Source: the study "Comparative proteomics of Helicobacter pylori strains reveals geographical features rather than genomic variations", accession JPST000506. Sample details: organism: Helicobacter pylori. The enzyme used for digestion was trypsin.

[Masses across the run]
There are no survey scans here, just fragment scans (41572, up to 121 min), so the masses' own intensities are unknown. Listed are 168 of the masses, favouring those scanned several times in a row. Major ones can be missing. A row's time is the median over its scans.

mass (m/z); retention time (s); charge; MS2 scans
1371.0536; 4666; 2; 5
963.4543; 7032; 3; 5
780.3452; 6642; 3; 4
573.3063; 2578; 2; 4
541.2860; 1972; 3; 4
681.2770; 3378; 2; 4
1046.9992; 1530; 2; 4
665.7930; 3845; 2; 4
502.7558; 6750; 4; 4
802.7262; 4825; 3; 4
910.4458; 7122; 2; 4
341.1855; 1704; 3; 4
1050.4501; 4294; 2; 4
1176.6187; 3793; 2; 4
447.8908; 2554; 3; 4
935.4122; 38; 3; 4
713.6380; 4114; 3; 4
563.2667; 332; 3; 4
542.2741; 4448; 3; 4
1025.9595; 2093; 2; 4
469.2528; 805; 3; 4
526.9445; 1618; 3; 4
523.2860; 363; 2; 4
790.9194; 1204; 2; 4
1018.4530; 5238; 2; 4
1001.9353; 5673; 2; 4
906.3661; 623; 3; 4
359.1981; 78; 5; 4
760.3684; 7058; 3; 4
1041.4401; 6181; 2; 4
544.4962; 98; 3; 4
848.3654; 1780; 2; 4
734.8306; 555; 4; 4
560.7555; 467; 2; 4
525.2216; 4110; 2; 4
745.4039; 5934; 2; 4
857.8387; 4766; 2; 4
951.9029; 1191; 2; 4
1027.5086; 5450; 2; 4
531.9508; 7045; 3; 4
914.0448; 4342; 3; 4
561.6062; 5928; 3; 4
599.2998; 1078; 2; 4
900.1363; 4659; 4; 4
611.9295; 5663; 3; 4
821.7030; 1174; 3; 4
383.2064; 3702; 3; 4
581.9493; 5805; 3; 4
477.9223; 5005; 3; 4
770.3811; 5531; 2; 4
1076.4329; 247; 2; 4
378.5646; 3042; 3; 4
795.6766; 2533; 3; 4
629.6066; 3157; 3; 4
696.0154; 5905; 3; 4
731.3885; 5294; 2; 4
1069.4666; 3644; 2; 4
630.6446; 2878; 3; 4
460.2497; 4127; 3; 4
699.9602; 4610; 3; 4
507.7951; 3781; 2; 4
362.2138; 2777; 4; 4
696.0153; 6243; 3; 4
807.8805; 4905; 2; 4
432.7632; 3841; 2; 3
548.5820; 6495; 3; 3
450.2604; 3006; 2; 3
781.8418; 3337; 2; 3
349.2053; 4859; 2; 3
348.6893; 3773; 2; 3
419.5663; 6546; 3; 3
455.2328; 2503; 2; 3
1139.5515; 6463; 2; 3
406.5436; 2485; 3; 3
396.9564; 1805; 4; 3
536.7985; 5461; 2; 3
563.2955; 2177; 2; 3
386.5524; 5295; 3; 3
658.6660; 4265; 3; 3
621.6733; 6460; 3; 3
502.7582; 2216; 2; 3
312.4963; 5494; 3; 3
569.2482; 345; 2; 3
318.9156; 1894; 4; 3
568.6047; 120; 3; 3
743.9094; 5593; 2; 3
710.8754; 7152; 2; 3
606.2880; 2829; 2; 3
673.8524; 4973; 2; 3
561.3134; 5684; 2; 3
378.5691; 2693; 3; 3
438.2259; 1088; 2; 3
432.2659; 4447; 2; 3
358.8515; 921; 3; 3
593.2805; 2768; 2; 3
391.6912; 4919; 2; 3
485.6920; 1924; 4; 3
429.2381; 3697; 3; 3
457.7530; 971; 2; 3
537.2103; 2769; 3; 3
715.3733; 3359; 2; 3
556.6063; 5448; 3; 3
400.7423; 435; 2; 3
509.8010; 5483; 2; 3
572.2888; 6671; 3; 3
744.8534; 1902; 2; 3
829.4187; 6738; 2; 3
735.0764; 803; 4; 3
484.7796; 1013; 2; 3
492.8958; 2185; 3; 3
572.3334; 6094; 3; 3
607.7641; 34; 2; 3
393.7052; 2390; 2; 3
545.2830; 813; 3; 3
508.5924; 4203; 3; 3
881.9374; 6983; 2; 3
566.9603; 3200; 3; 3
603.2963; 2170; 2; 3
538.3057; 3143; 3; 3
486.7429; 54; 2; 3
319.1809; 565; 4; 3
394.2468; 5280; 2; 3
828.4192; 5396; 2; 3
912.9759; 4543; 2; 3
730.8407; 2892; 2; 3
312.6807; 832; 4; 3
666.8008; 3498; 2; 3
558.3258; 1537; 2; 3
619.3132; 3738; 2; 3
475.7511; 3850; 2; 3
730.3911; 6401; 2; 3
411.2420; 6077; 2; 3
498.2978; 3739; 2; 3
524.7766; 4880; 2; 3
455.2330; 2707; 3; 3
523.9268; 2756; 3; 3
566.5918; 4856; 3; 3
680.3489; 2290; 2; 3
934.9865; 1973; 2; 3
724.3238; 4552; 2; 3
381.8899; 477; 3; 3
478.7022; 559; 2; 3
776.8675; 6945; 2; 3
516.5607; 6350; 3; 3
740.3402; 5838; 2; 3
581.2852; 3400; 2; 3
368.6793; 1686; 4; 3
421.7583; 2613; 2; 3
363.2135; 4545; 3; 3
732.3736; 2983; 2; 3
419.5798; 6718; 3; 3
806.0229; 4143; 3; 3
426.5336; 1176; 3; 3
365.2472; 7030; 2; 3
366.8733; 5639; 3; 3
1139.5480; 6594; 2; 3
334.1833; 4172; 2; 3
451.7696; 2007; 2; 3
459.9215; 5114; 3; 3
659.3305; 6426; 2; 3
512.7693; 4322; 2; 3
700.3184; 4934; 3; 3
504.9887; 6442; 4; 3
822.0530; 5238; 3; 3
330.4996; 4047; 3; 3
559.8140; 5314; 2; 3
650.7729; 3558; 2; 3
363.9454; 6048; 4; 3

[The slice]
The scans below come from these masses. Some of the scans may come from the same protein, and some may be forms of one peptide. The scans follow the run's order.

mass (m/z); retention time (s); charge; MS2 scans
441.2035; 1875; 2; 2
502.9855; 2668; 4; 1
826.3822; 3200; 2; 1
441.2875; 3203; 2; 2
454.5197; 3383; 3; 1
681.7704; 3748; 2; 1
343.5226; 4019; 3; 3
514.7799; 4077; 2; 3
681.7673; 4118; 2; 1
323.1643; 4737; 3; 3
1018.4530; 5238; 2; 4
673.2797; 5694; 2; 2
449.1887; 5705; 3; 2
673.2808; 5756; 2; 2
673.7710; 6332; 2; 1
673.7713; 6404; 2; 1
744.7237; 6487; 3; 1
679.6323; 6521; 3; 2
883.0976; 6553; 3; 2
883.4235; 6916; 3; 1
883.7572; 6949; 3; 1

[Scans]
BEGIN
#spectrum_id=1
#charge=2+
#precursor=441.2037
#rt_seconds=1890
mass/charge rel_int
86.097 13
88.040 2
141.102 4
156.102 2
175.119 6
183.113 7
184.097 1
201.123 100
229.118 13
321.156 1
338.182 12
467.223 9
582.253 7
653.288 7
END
Leading candidate: DLADEYR - very strong
From: Uncharacterized protein (BIZ48_00040, A0A086RS75)
Marked peaks: 201.123 is a2, 86.097 is L/I immonium, 229.118 is b2, 338.182 is y2, 467.223 is y3, 653.288 is y5, 582.253 is y4, 175.119 is y1, 88.040 is a1, 321.156 is y2-17

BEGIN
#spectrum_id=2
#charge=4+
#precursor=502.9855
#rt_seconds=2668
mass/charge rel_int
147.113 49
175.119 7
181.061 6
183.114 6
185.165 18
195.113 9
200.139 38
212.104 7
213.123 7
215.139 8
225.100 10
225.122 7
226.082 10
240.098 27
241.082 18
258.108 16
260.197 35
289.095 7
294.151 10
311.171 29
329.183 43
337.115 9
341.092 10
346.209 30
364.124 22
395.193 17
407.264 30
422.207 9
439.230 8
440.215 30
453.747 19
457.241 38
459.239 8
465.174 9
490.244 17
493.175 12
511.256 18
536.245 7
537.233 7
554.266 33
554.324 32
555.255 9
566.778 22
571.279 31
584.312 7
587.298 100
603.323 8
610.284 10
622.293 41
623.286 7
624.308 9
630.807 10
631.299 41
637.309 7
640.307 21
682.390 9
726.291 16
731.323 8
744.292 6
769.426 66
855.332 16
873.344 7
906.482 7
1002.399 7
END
Leading candidate: no peptide assigned

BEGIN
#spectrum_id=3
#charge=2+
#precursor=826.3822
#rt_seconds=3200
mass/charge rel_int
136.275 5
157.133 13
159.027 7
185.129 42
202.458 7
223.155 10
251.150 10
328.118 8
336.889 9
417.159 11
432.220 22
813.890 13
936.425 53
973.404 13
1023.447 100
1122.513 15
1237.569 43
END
Leading candidate: IAETDVSGANFDGNNK - strong
From: Basal-body rod modification protein FlgD (B0X41_00110, A0AB36KEE3)
Marked peaks: 1023.447 is y10, 936.425 is y9, 185.129 is b2, 432.220 is y4, 1122.513 is y11, 157.133 is a2, 417.159 is internal AETD

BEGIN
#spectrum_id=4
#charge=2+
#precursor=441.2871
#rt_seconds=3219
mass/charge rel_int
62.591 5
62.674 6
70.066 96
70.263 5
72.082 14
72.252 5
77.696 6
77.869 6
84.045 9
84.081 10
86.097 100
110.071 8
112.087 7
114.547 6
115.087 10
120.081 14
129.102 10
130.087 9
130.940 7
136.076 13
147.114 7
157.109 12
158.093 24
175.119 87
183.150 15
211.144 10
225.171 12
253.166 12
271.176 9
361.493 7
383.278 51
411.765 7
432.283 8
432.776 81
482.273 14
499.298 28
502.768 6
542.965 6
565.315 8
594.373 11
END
Leading candidate: RLLPNLR - strong
From: Large ribosomal subunit protein bL28 (rpmB, A0A086RV70)
Marked peaks: 86.097 is L/I immonium, 70.066 is P immonium, 175.119 is y1, 432.776 is p-17^2, 383.278 is b3, 499.298 is y4, 158.093 is y1-17, 183.150 is internal LP-28, 482.273 is y4-17, 253.166 is b2-17, 157.109 is y1-18, 594.373 is b5, 211.144 is internal LP, 271.176 is y2-17, 432.283 is p-18^2, 112.087 is R-17 immonium

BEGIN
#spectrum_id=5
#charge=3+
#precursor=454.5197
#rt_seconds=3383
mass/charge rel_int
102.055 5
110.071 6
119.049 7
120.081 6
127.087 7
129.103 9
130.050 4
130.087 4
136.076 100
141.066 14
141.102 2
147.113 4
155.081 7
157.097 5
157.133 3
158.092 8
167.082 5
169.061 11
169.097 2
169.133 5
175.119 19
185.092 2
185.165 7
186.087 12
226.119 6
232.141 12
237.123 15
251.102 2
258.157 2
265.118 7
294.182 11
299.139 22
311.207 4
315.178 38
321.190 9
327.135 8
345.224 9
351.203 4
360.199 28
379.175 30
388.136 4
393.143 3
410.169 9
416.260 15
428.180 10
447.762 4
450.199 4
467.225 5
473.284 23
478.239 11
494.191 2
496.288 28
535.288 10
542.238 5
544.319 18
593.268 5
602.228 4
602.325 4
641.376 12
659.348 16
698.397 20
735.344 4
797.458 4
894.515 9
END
Leading candidate: YYTYNDYGM[+15.9949]R - very strong
From: Uncharacterized protein (BIZ48_00040, A0A086RS75)
Marked peaks: 136.076 is Y immonium, 315.178 is y3-64, 379.175 is y3, 299.139 is a2, 175.119 is y1, 478.239 is y4-64, 428.180 is b3, 410.169 is b3-18, 327.135 is b2, 158.092 is y1-17, 542.238 is y4, 593.268 is y5-64, 393.143 is internal YND, 258.157 is y2-64, 494.191 is internal TYND
Likely co-fragmented peptide: ANPSPPVGPALGQR [z=3] - 186.087 is b2, 360.199 is y3, 467.225 is b5, 473.284 is y4, 544.319 is y5, 641.376 is y6, 698.397 is y7, 797.458 is y8, 894.515 is y9

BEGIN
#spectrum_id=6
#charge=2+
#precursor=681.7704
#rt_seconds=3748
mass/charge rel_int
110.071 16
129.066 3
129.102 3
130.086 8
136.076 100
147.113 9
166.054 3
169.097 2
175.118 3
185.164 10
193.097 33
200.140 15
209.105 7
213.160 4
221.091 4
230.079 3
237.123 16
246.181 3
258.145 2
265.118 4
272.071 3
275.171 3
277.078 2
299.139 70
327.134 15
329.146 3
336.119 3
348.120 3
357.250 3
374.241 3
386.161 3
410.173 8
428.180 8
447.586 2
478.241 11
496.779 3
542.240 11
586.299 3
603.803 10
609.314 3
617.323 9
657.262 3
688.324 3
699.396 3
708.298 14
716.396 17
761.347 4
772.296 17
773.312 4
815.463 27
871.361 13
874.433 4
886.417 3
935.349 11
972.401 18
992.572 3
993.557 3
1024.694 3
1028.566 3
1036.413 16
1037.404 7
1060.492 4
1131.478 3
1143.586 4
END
Leading candidate: YYTYDDYGM[+15.9949]R - very strong
From: Uncharacterized protein (BIZ48_00040, A0A086RS75) (or a close relative)
Marked peaks: 136.076 is Y immonium, 299.139 is a2, 193.097 is internal YG-28, 972.401 is y8-64, 772.296 is y6, 1036.413 is y8, 237.123 is internal YT-28, 327.134 is b2, 708.298 is y6-64, 871.361 is y7-64, 935.349 is y7, 478.241 is y4-64, 542.240 is y4, 410.173 is b3-18, 428.180 is b3, 221.091 is internal YG, 265.118 is internal YT, 657.262 is y5, 336.119 is internal DYG, 175.118 is y1

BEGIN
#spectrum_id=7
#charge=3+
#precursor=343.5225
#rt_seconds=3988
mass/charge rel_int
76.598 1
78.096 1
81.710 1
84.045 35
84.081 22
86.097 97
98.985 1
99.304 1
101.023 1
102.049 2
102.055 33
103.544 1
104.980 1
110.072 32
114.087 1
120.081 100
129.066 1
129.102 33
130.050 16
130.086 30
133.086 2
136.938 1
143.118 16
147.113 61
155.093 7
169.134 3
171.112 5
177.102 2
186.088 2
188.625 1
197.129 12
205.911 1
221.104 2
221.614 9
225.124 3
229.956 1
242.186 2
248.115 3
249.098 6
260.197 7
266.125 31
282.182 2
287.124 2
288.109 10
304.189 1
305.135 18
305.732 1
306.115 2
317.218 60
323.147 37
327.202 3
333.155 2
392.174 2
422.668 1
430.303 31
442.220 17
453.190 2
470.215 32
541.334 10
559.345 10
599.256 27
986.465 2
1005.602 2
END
Leading candidate: HQGFEIGLK - very strong
From: Uncharacterized protein (BIZ48_00040, A0A086RS75)
Marked peaks: 120.081 is F immonium, 86.097 is L/I immonium, 147.113 is y1, 317.218 is y3, 323.147 is b3, 84.045 is E-18 immonium, 102.055 is E immonium, 129.102 is y1-18, 470.215 is b4, 110.072 is H immonium, 430.303 is y4, 266.125 is b2, 130.086 is y1-17, 599.256 is b5, 84.081 is K-17 immonium, 305.135 is b3-18, 442.220 is a4, 143.118 is internal IG-28, 541.334 is y5-18, 559.345 is y5, 260.197 is y2, 249.098 is b2-17, 171.112 is internal IG, 248.115 is b2-18, 242.186 is y2-18, 186.088 is internal QG, 453.190 is b4-17, 333.155 is internal QGF

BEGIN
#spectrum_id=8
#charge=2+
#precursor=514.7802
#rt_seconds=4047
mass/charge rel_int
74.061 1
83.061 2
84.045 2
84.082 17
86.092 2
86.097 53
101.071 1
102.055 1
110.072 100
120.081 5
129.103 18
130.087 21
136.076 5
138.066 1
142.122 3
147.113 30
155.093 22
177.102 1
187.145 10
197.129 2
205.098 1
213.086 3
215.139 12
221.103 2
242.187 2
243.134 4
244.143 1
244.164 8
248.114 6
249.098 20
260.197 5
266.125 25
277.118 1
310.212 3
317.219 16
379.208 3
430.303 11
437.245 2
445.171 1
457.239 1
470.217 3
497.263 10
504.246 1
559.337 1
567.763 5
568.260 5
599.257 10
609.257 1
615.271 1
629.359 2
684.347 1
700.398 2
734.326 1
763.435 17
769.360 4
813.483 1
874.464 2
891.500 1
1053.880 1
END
The same neutral mass as scan 7, at another charge. Recurring here: that scan's b2, b4, b5, y1, y2, y3 and y4.
Leading candidate: HQGFEIGLK - very strong
From: Uncharacterized protein (BIZ48_00040, A0A086RS75)
Marked peaks: 110.072 is H immonium, 86.097 is L/I immonium, 147.113 is y1, 266.125 is b2, 130.087 is y1-17, 249.098 is b2-17, 129.103 is y1-18, 84.082 is K-17 immonium, 763.435 is y7, 317.219 is y3, 215.139 is internal EI-28, 430.303 is y4, 599.257 is b5, 248.114 is b2-18, 260.197 is y2, 120.081 is F immonium, 243.134 is internal EI, 769.360 is b7, 470.217 is b4, 242.187 is y2-18, 437.245 is y8-18^2, 84.045 is E-18 immonium, 874.464 is y8-17, 102.055 is E immonium, 177.102 is internal GF-28, 205.098 is internal GF, 277.118 is internal FE, 101.071 is Q immonium, 891.500 is y8

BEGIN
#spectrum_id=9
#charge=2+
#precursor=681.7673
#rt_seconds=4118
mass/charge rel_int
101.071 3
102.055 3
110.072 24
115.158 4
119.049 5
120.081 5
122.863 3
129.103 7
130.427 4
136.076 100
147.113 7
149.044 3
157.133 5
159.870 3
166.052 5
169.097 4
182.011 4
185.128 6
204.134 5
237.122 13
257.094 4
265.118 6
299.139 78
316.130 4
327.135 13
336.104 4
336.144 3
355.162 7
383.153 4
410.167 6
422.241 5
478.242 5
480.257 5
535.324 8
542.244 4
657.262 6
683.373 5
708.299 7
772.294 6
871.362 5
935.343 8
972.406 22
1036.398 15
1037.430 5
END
The same precursor as scan 6, but 6 min later. Shared peaks include that scan's b2, y4, y5, y6, y7 and y8.
Leading candidate: YYTYDDYGM[+15.9949]R - very strong
From: Uncharacterized protein (BIZ48_00040, A0A086RS75) (or a close relative)
Marked peaks: 136.076 is Y immonium, 299.139 is a2, 972.406 is y8-64, 1036.398 is y8, 237.122 is internal YT-28, 327.135 is b2, 935.343 is y7, 657.262 is y5, 265.118 is internal YT, 772.294 is y6, 410.167 is b3-18, 871.362 is y7-64, 478.242 is y4-64, 542.244 is y4

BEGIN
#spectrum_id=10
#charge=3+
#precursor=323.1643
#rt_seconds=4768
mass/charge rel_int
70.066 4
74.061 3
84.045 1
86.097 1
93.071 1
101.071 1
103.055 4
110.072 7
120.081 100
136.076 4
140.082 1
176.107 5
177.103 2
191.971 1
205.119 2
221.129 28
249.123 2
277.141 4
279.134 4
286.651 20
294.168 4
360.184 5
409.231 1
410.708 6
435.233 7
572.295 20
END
Leading candidate: FTFHRPY - very strong
From: Uncharacterized protein (BIZ48_00040, A0A086RS75)
Marked peaks: 120.081 is F immonium, 221.129 is a2, 286.651 is y4^2, 572.295 is y4, 435.233 is y3, 110.072 is H immonium, 410.708 is y6^2, 360.184 is y5^2, 70.066 is P immonium, 136.076 is Y immonium, 279.134 is y2, 294.168 is internal HR, 74.061 is T immonium, 249.123 is b2

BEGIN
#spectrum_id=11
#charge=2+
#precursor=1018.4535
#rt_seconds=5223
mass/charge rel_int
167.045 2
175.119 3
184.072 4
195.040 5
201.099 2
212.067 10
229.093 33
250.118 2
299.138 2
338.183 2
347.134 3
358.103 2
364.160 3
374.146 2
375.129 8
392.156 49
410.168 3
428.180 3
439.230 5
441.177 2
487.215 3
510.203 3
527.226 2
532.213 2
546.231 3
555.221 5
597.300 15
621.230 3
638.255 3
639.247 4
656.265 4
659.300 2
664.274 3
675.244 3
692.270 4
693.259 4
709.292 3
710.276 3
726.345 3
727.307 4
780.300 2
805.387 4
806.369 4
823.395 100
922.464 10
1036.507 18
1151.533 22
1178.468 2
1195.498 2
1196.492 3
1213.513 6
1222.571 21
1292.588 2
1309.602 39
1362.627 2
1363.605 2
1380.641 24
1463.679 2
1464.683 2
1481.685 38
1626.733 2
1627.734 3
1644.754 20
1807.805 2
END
Leading candidate: NNYYTASADNVPEGTTYR - very strong
From: Uncharacterized protein (BIZ48_00040, A0A086RS75)
Marked peaks: 823.395 is y7, 392.156 is b3, 1309.602 is y12, 1481.685 is y14, 229.093 is b2, 1380.641 is y13, 1151.533 is y10, 1222.571 is y11, 1644.754 is y15, 1036.507 is y9, 597.300 is y5, 212.067 is b2-17, 922.464 is y8, 375.129 is b3-17, 1213.513 is b11, 439.230 is y3, 555.221 is b4, 805.387 is y7-18, 727.307 is b6, 639.247 is b5-17, 806.369 is y7-17, 656.265 is b5, 364.160 is a3, 710.276 is b6-17, 638.255 is b5-18, 175.119 is y1, 709.292 is b6-18, 1196.492 is b11-17, 1627.734 is y15-17, 726.345 is y6, 428.180 is internal YYT, 410.168 is internal YYT-18, 1464.683 is y14-18 M+1, 1463.679 is y14-18, 338.183 is y2, 1807.805 is y16, 441.177 is internal NYY, 1363.605 is y13-17, 527.226 is a4, 1292.588 is y12-17, 374.146 is b3-18, 1362.627 is y13-18, 201.099 is a2, 1195.498 is b11-18, 1626.733 is y15-18

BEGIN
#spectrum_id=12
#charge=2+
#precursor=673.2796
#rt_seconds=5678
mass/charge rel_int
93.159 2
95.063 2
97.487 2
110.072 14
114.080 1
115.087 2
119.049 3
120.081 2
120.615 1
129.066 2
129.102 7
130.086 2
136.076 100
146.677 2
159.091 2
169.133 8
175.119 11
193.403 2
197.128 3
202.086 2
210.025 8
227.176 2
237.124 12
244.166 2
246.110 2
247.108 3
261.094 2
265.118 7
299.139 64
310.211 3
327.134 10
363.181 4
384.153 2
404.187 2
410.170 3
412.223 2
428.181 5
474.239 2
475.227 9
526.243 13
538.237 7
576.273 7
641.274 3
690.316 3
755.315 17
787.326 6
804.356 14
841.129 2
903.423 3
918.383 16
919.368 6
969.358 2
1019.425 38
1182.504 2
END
Relative to scan 5, this peptide measures about 15.99 Da lighter. Shared peaks include that scan's b2, b3 and y1. Moved by the same mass: that scan's y3 to 363.181, y4 to 526.243.
Leading candidate: YYTYNDYGMR - very strong
From: Uncharacterized protein (BIZ48_00040, A0A086RS75)
Marked peaks: 136.076 is Y immonium, 299.139 is a2, 1019.425 is y8, 755.315 is y6, 918.383 is y7, 526.243 is y4, 237.124 is internal YT-28, 175.119 is y1, 327.134 is b2, 265.118 is internal YT, 428.181 is b3, 363.181 is y3, 410.170 is b3-18, 247.108 is internal YT-18, 641.274 is y5, 1182.504 is y9

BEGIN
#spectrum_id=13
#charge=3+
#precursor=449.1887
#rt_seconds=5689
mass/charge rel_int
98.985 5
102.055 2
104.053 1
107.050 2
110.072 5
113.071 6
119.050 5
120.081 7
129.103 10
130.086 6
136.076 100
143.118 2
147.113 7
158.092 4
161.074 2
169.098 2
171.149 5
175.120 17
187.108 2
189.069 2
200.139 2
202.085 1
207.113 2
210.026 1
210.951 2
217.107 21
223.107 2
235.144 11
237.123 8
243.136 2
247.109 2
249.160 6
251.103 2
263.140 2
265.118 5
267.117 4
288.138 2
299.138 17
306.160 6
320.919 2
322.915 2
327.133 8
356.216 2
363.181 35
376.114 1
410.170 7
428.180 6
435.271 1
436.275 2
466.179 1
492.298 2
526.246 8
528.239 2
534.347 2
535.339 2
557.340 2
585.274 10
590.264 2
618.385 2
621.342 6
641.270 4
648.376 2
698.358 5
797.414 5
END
The same neutral mass as scan 12, in a different charge state and at about the same time. The peaks in common include that scan's b2, b3, y1, y3, y4 and y5.
Leading candidate: YYTYNDYGMR - very strong
From: Uncharacterized protein (BIZ48_00040, A0A086RS75)
Marked peaks: 136.076 is Y immonium, 363.181 is y3, 299.138 is a2, 175.120 is y1, 327.133 is b2, 526.246 is y4, 237.123 is internal YT-28, 410.170 is b3-18, 306.160 is y2, 428.180 is b3, 265.118 is internal YT, 158.092 is y1-17, 641.270 is y5, 189.069 is internal GM, 161.074 is internal GM-28, 247.109 is internal YT-18, 104.053 is M immonium

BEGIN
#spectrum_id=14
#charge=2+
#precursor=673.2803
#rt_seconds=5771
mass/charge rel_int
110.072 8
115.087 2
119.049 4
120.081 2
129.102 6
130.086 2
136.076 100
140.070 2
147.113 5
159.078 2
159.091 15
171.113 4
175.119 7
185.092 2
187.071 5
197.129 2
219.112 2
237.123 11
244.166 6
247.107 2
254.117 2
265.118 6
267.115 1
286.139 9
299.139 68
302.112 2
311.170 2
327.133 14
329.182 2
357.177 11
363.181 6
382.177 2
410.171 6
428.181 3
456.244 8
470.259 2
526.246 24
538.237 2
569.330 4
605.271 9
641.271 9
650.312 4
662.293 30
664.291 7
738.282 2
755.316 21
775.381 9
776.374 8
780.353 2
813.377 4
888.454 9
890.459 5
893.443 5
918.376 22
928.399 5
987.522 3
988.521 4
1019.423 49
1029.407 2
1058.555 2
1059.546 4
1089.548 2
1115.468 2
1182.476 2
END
Same precursor as scan 12, but 2 min later. Shared peaks include scan 12's b3, y1, y3, y4, y5, y6, y7 and y8.
Leading candidate: YYTYNDYGMR - very strong
From: Uncharacterized protein (BIZ48_00040, A0A086RS75)
Marked peaks: 136.076 is Y immonium, 299.139 is a2, 1019.423 is y8, 526.246 is y4, 918.376 is y7, 755.316 is y6, 327.133 is b2, 237.123 is internal YT-28, 641.271 is y5, 175.119 is y1, 265.118 is internal YT, 410.171 is b3-18, 363.181 is y3, 428.181 is b3, 738.282 is y6-17, 247.107 is internal YT-18

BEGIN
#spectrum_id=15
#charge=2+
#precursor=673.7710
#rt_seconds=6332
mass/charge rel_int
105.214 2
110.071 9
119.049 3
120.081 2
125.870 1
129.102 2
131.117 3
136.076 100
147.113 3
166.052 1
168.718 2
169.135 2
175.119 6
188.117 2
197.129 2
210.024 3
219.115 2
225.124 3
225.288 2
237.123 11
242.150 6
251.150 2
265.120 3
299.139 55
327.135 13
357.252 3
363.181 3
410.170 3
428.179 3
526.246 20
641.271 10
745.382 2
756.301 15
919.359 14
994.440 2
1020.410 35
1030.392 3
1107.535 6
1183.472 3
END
Relative to scan 9, this peptide measures about 15.99 Da lighter. Shared peaks include scan 9's b2. Shifted by that mass: that scan's y4 to 526.246, y5 to 641.271, y6 to 756.301, y7 to 919.359, y8 to 1020.410.
Leading candidate: YYTYDDYGMR - very strong
From: Uncharacterized protein (BIZ48_00040, A0A086RS75) (or a close relative)
Marked peaks: 136.076 is Y immonium, 299.139 is a2, 1020.410 is y8, 526.246 is y4, 756.301 is y6, 919.359 is y7, 327.135 is b2, 237.123 is internal YT-28, 641.271 is y5, 175.119 is y1, 363.181 is y3, 428.179 is b3, 265.120 is internal YT, 410.170 is b3-18, 1183.472 is y9

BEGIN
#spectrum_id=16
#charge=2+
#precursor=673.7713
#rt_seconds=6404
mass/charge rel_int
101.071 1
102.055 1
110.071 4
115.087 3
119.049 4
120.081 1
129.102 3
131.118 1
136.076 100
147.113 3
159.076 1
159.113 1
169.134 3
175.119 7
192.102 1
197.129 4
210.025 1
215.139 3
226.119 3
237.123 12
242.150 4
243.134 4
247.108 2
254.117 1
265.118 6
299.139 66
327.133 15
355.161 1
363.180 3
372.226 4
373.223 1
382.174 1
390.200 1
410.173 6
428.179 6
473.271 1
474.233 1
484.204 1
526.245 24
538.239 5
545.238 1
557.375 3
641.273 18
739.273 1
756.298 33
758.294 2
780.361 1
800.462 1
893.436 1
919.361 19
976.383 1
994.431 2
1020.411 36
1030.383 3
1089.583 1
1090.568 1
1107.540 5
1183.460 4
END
The same precursor as scan 15. Shared peaks include that scan's b3, y1, y3, y4, y5, y6, y7 and y8.
Leading candidate: YYTYDDYGMR - very strong
From: Uncharacterized protein (BIZ48_00040, A0A086RS75) (or a close relative)
Marked peaks: 136.076 is Y immonium, 299.139 is a2, 1020.411 is y8, 756.298 is y6, 526.245 is y4, 919.361 is y7, 641.273 is y5, 327.133 is b2, 237.123 is internal YT-28, 175.119 is y1, 410.173 is b3-18, 428.179 is b3, 265.118 is internal YT, 363.180 is y3, 247.108 is internal YT-18, 739.273 is y6-17

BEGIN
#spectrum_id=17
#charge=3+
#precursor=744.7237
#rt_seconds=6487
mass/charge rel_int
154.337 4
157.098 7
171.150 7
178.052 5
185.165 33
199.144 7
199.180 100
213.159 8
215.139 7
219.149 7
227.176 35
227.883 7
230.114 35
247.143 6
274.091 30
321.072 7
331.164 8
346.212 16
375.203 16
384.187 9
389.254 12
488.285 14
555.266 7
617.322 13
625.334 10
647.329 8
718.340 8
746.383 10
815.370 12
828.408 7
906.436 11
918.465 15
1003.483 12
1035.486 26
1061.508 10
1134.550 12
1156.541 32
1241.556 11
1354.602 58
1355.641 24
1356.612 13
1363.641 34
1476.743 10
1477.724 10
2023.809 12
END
Leading candidate: IITQTAQLTQVEMQEENKK - strong
From: Basal-body rod modification protein FlgD (B0X41_00110, A0AB36KEE3)
Marked peaks: 199.180 is a2, 227.176 is b2, 1363.641 is y11, 1035.486 is y8, 1003.483 is y17^2, 389.254 is y3, 1134.550 is y9, 906.436 is y7, 1476.743 is y12, 331.164 is internal TQT, 647.329 is y5

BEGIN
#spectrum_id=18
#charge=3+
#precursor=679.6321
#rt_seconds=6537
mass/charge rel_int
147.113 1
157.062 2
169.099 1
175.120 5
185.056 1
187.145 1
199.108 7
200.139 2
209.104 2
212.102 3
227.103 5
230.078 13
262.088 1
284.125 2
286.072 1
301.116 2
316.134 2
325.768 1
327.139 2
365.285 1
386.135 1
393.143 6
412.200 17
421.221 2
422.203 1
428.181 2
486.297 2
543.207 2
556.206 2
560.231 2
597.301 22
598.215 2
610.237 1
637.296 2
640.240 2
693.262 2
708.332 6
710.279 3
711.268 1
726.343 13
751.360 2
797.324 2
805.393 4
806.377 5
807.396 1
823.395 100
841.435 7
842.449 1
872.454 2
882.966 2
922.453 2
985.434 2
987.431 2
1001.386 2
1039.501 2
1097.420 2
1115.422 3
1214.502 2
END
Against scan 11, this peptide measures about 0.98 Da heavier. Recurring here: scan 11's y1, y5, y6 and y7. Shifted by that mass: that scan's b2 to 230.078, b3 to 393.143, b4 to 556.206, b11 to 1214.502.
Leading candidate: N[+0.9840]NYYTASADNVPEGTTYR - moderate; else NN[+0.9840]YYTASADNVPEGTTYR - very weak
The doubt is over which residue is modified.
From: Uncharacterized protein (BIZ48_00040, A0A086RS75)
Marked peaks under the best match: 823.395 is y7, 597.301 is y5, 412.200 is y7^2, 230.078 is b2, 726.343 is y6, 199.108 is internal PE-28, 708.332 is y6-18, 393.143 is b3, 806.377 is y7-17, 175.120 is y1, 227.103 is internal PE, 805.393 is y7-18, 710.279 is b6-18, 1115.422 is b10, 1001.386 is b9, 556.206 is b4, 1214.502 is b11, 1097.420 is b10-18, 428.181 is internal YYT, 421.221 is y3-18, 284.125 is internal PEG, 301.116 is internal ADN, 422.203 is y3-17, 711.268 is b6-17

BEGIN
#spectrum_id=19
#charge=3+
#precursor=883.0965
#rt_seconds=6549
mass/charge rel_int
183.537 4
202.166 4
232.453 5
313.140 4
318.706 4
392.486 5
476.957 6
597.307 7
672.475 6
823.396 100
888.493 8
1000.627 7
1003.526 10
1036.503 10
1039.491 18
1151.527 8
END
Against scan 11, the neutral mass is about 611.38 Da heavier. Shared peaks include that scan's y5, y7, y9 and y10. Shifted by that mass: that scan's b3 to 1003.526 (b8 here).
Leading candidate: IQTIRNNYYTASADNVPEGTTYR - weak
From: Uncharacterized protein (BIZ48_00040, A0A086RS75), if the peptide is right
Marked peaks: 823.396 is y7, 1036.503 is y9, 1003.526 is b8, 1151.527 is y10, 597.307 is y5

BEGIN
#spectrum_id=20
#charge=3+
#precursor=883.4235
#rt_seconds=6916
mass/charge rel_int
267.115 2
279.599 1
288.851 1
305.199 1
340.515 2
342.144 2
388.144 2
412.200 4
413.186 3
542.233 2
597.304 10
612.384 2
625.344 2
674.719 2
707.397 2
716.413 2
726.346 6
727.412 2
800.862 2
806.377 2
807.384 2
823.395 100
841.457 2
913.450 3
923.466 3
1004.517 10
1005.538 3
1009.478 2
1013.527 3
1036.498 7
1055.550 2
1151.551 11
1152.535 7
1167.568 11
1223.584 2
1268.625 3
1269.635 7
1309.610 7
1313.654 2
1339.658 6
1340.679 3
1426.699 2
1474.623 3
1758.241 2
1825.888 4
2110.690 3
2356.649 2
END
Relative to scan 11, the neutral mass is about 612.36 Da heavier. Recurring here: that scan's y5, y6, y7, y9, y10 and y12. Moved by the same mass: scan 11's b2 to 841.457 (b7 here), b3 to 1004.517 (b8 here), b4 to 1167.568 (b9 here), b5 to 1268.625 (b10 here), b6 to 1339.658 (b11 here).
Leading candidate: IQTIRN[+0.9840]NYYTASADNVPEGTTYR - strong; else IQTIRNN[+0.9840]YYTASADNVPEGTTYR - very weak
The doubt is over which residue is modified.
From: Uncharacterized protein (BIZ48_00040, A0A086RS75)
Marked peaks under the best match: 823.395 is y7, 1151.551 is y10, 1167.568 is b9, 597.304 is y5, 1004.517 is b8, 1309.610 is y12, 1036.498 is y9, 726.346 is y6, 1339.658 is b11, 1825.888 is b16, 412.200 is y7^2, 1268.625 is b10, 913.450 is b16^2, 1426.699 is b12, 612.384 is b5, 841.457 is b7, 727.412 is b6, 806.377 is y7-17, 388.144 is internal SADN

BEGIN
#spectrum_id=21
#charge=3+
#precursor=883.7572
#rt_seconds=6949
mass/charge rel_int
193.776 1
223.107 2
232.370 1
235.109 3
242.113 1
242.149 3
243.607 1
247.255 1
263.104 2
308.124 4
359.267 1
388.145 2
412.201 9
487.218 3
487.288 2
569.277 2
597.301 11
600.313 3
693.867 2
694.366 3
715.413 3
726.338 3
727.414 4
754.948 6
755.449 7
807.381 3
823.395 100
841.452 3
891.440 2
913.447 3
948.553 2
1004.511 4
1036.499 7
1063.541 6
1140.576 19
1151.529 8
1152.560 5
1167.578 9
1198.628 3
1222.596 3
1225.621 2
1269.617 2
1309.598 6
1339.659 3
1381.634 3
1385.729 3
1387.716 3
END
Leading candidate: IQTIRN[+0.9840]NYYTASADNVPEGTTYR as its M+1 isotope - moderate; else IQTIRNN[+0.9840]YYTASADNVPEGTTYR as its M+1 isotope - very weak
From: Uncharacterized protein (BIZ48_00040, A0A086RS75)
Marked peaks under the best match: 823.395 is y7, 597.301 is y5, 1167.578 is b9, 412.201 is y7^2, 1151.529 is y10, 1036.499 is y9, 1309.598 is y12, 1004.511 is b8, 727.414 is b6, 841.452 is b7, 726.338 is y6, 1339.659 is b11, 913.447 is b16^2, 242.149 is b2, 388.145 is internal SADN

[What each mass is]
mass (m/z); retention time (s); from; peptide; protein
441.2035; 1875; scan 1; DLADEYR; Uncharacterized protein (A0A086RS75)
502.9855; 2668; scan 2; unlabelled; -
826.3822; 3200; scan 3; IAETDVSGANFDGNNK; Basal-body rod modification protein FlgD (A0AB36KEE3)
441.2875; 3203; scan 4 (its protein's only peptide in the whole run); RLLPNLR; rpmB (rests on one peptide)
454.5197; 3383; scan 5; YYTYNDYGM[+15.9949]R; Uncharacterized protein (A0A086RS75)
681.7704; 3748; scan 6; YYTYDDYGM[+15.9949]R; Uncharacterized protein (A0A086RS75) (or a close relative)
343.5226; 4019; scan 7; HQGFEIGLK; Uncharacterized protein (A0A086RS75)
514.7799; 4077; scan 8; HQGFEIGLK; Uncharacterized protein (A0A086RS75)
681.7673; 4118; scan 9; YYTYDDYGM[+15.9949]R; Uncharacterized protein (A0A086RS75) (or a close relative)
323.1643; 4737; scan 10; FTFHRPY; Uncharacterized protein (A0A086RS75)
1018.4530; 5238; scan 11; NNYYTASADNVPEGTTYR; Uncharacterized protein (A0A086RS75)
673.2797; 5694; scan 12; YYTYNDYGMR; Uncharacterized protein (A0A086RS75)
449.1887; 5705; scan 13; YYTYNDYGMR; Uncharacterized protein (A0A086RS75)
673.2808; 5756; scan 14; YYTYNDYGMR; Uncharacterized protein (A0A086RS75)
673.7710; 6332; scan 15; YYTYDDYGMR; Uncharacterized protein (A0A086RS75) (or a close relative)
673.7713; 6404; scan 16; YYTYDDYGMR; Uncharacterized protein (A0A086RS75) (or a close relative)
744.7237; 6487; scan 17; IITQTAQLTQVEMQEENKK; Basal-body rod modification protein FlgD (A0AB36KEE3)
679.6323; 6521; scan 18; N[+0.9840]NYYTASADNVPEGTTYR (site uncertain); Uncharacterized protein (A0A086RS75)
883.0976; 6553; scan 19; IQTIRNNYYTASADNVPEGTTYR (uncertain); Uncharacterized protein (A0A086RS75), if the peptide is right
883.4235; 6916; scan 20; IQTIRN[+0.9840]NYYTASADNVPEGTTYR (site uncertain); Uncharacterized protein (A0A086RS75)
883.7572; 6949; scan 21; IQTIRN[+0.9840]NYYTASADNVPEGTTYR as its M+1 isotope (uncertain); Uncharacterized protein (A0A086RS75)

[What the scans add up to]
- Scans 1, 5, 6, 7, 8, 9, 10, 11, 12, 13, 14, 15, 16, 18, 20 and 21: 7 peptides of Uncharacterized protein (BIZ48_00040, A0A086RS75). These scans cover residues 146-155, 210-216 and 238-276 of its 286 residues. 1 of the peptides could also come from a close relative. Scan 19 may belong here too.
- Scans 3 and 17: 2 peptides of Basal-body rod modification protein FlgD (B0X41_00110, A0AB36KEE3). These scans cover residues 55-73 and 135-150 of its 365 residues.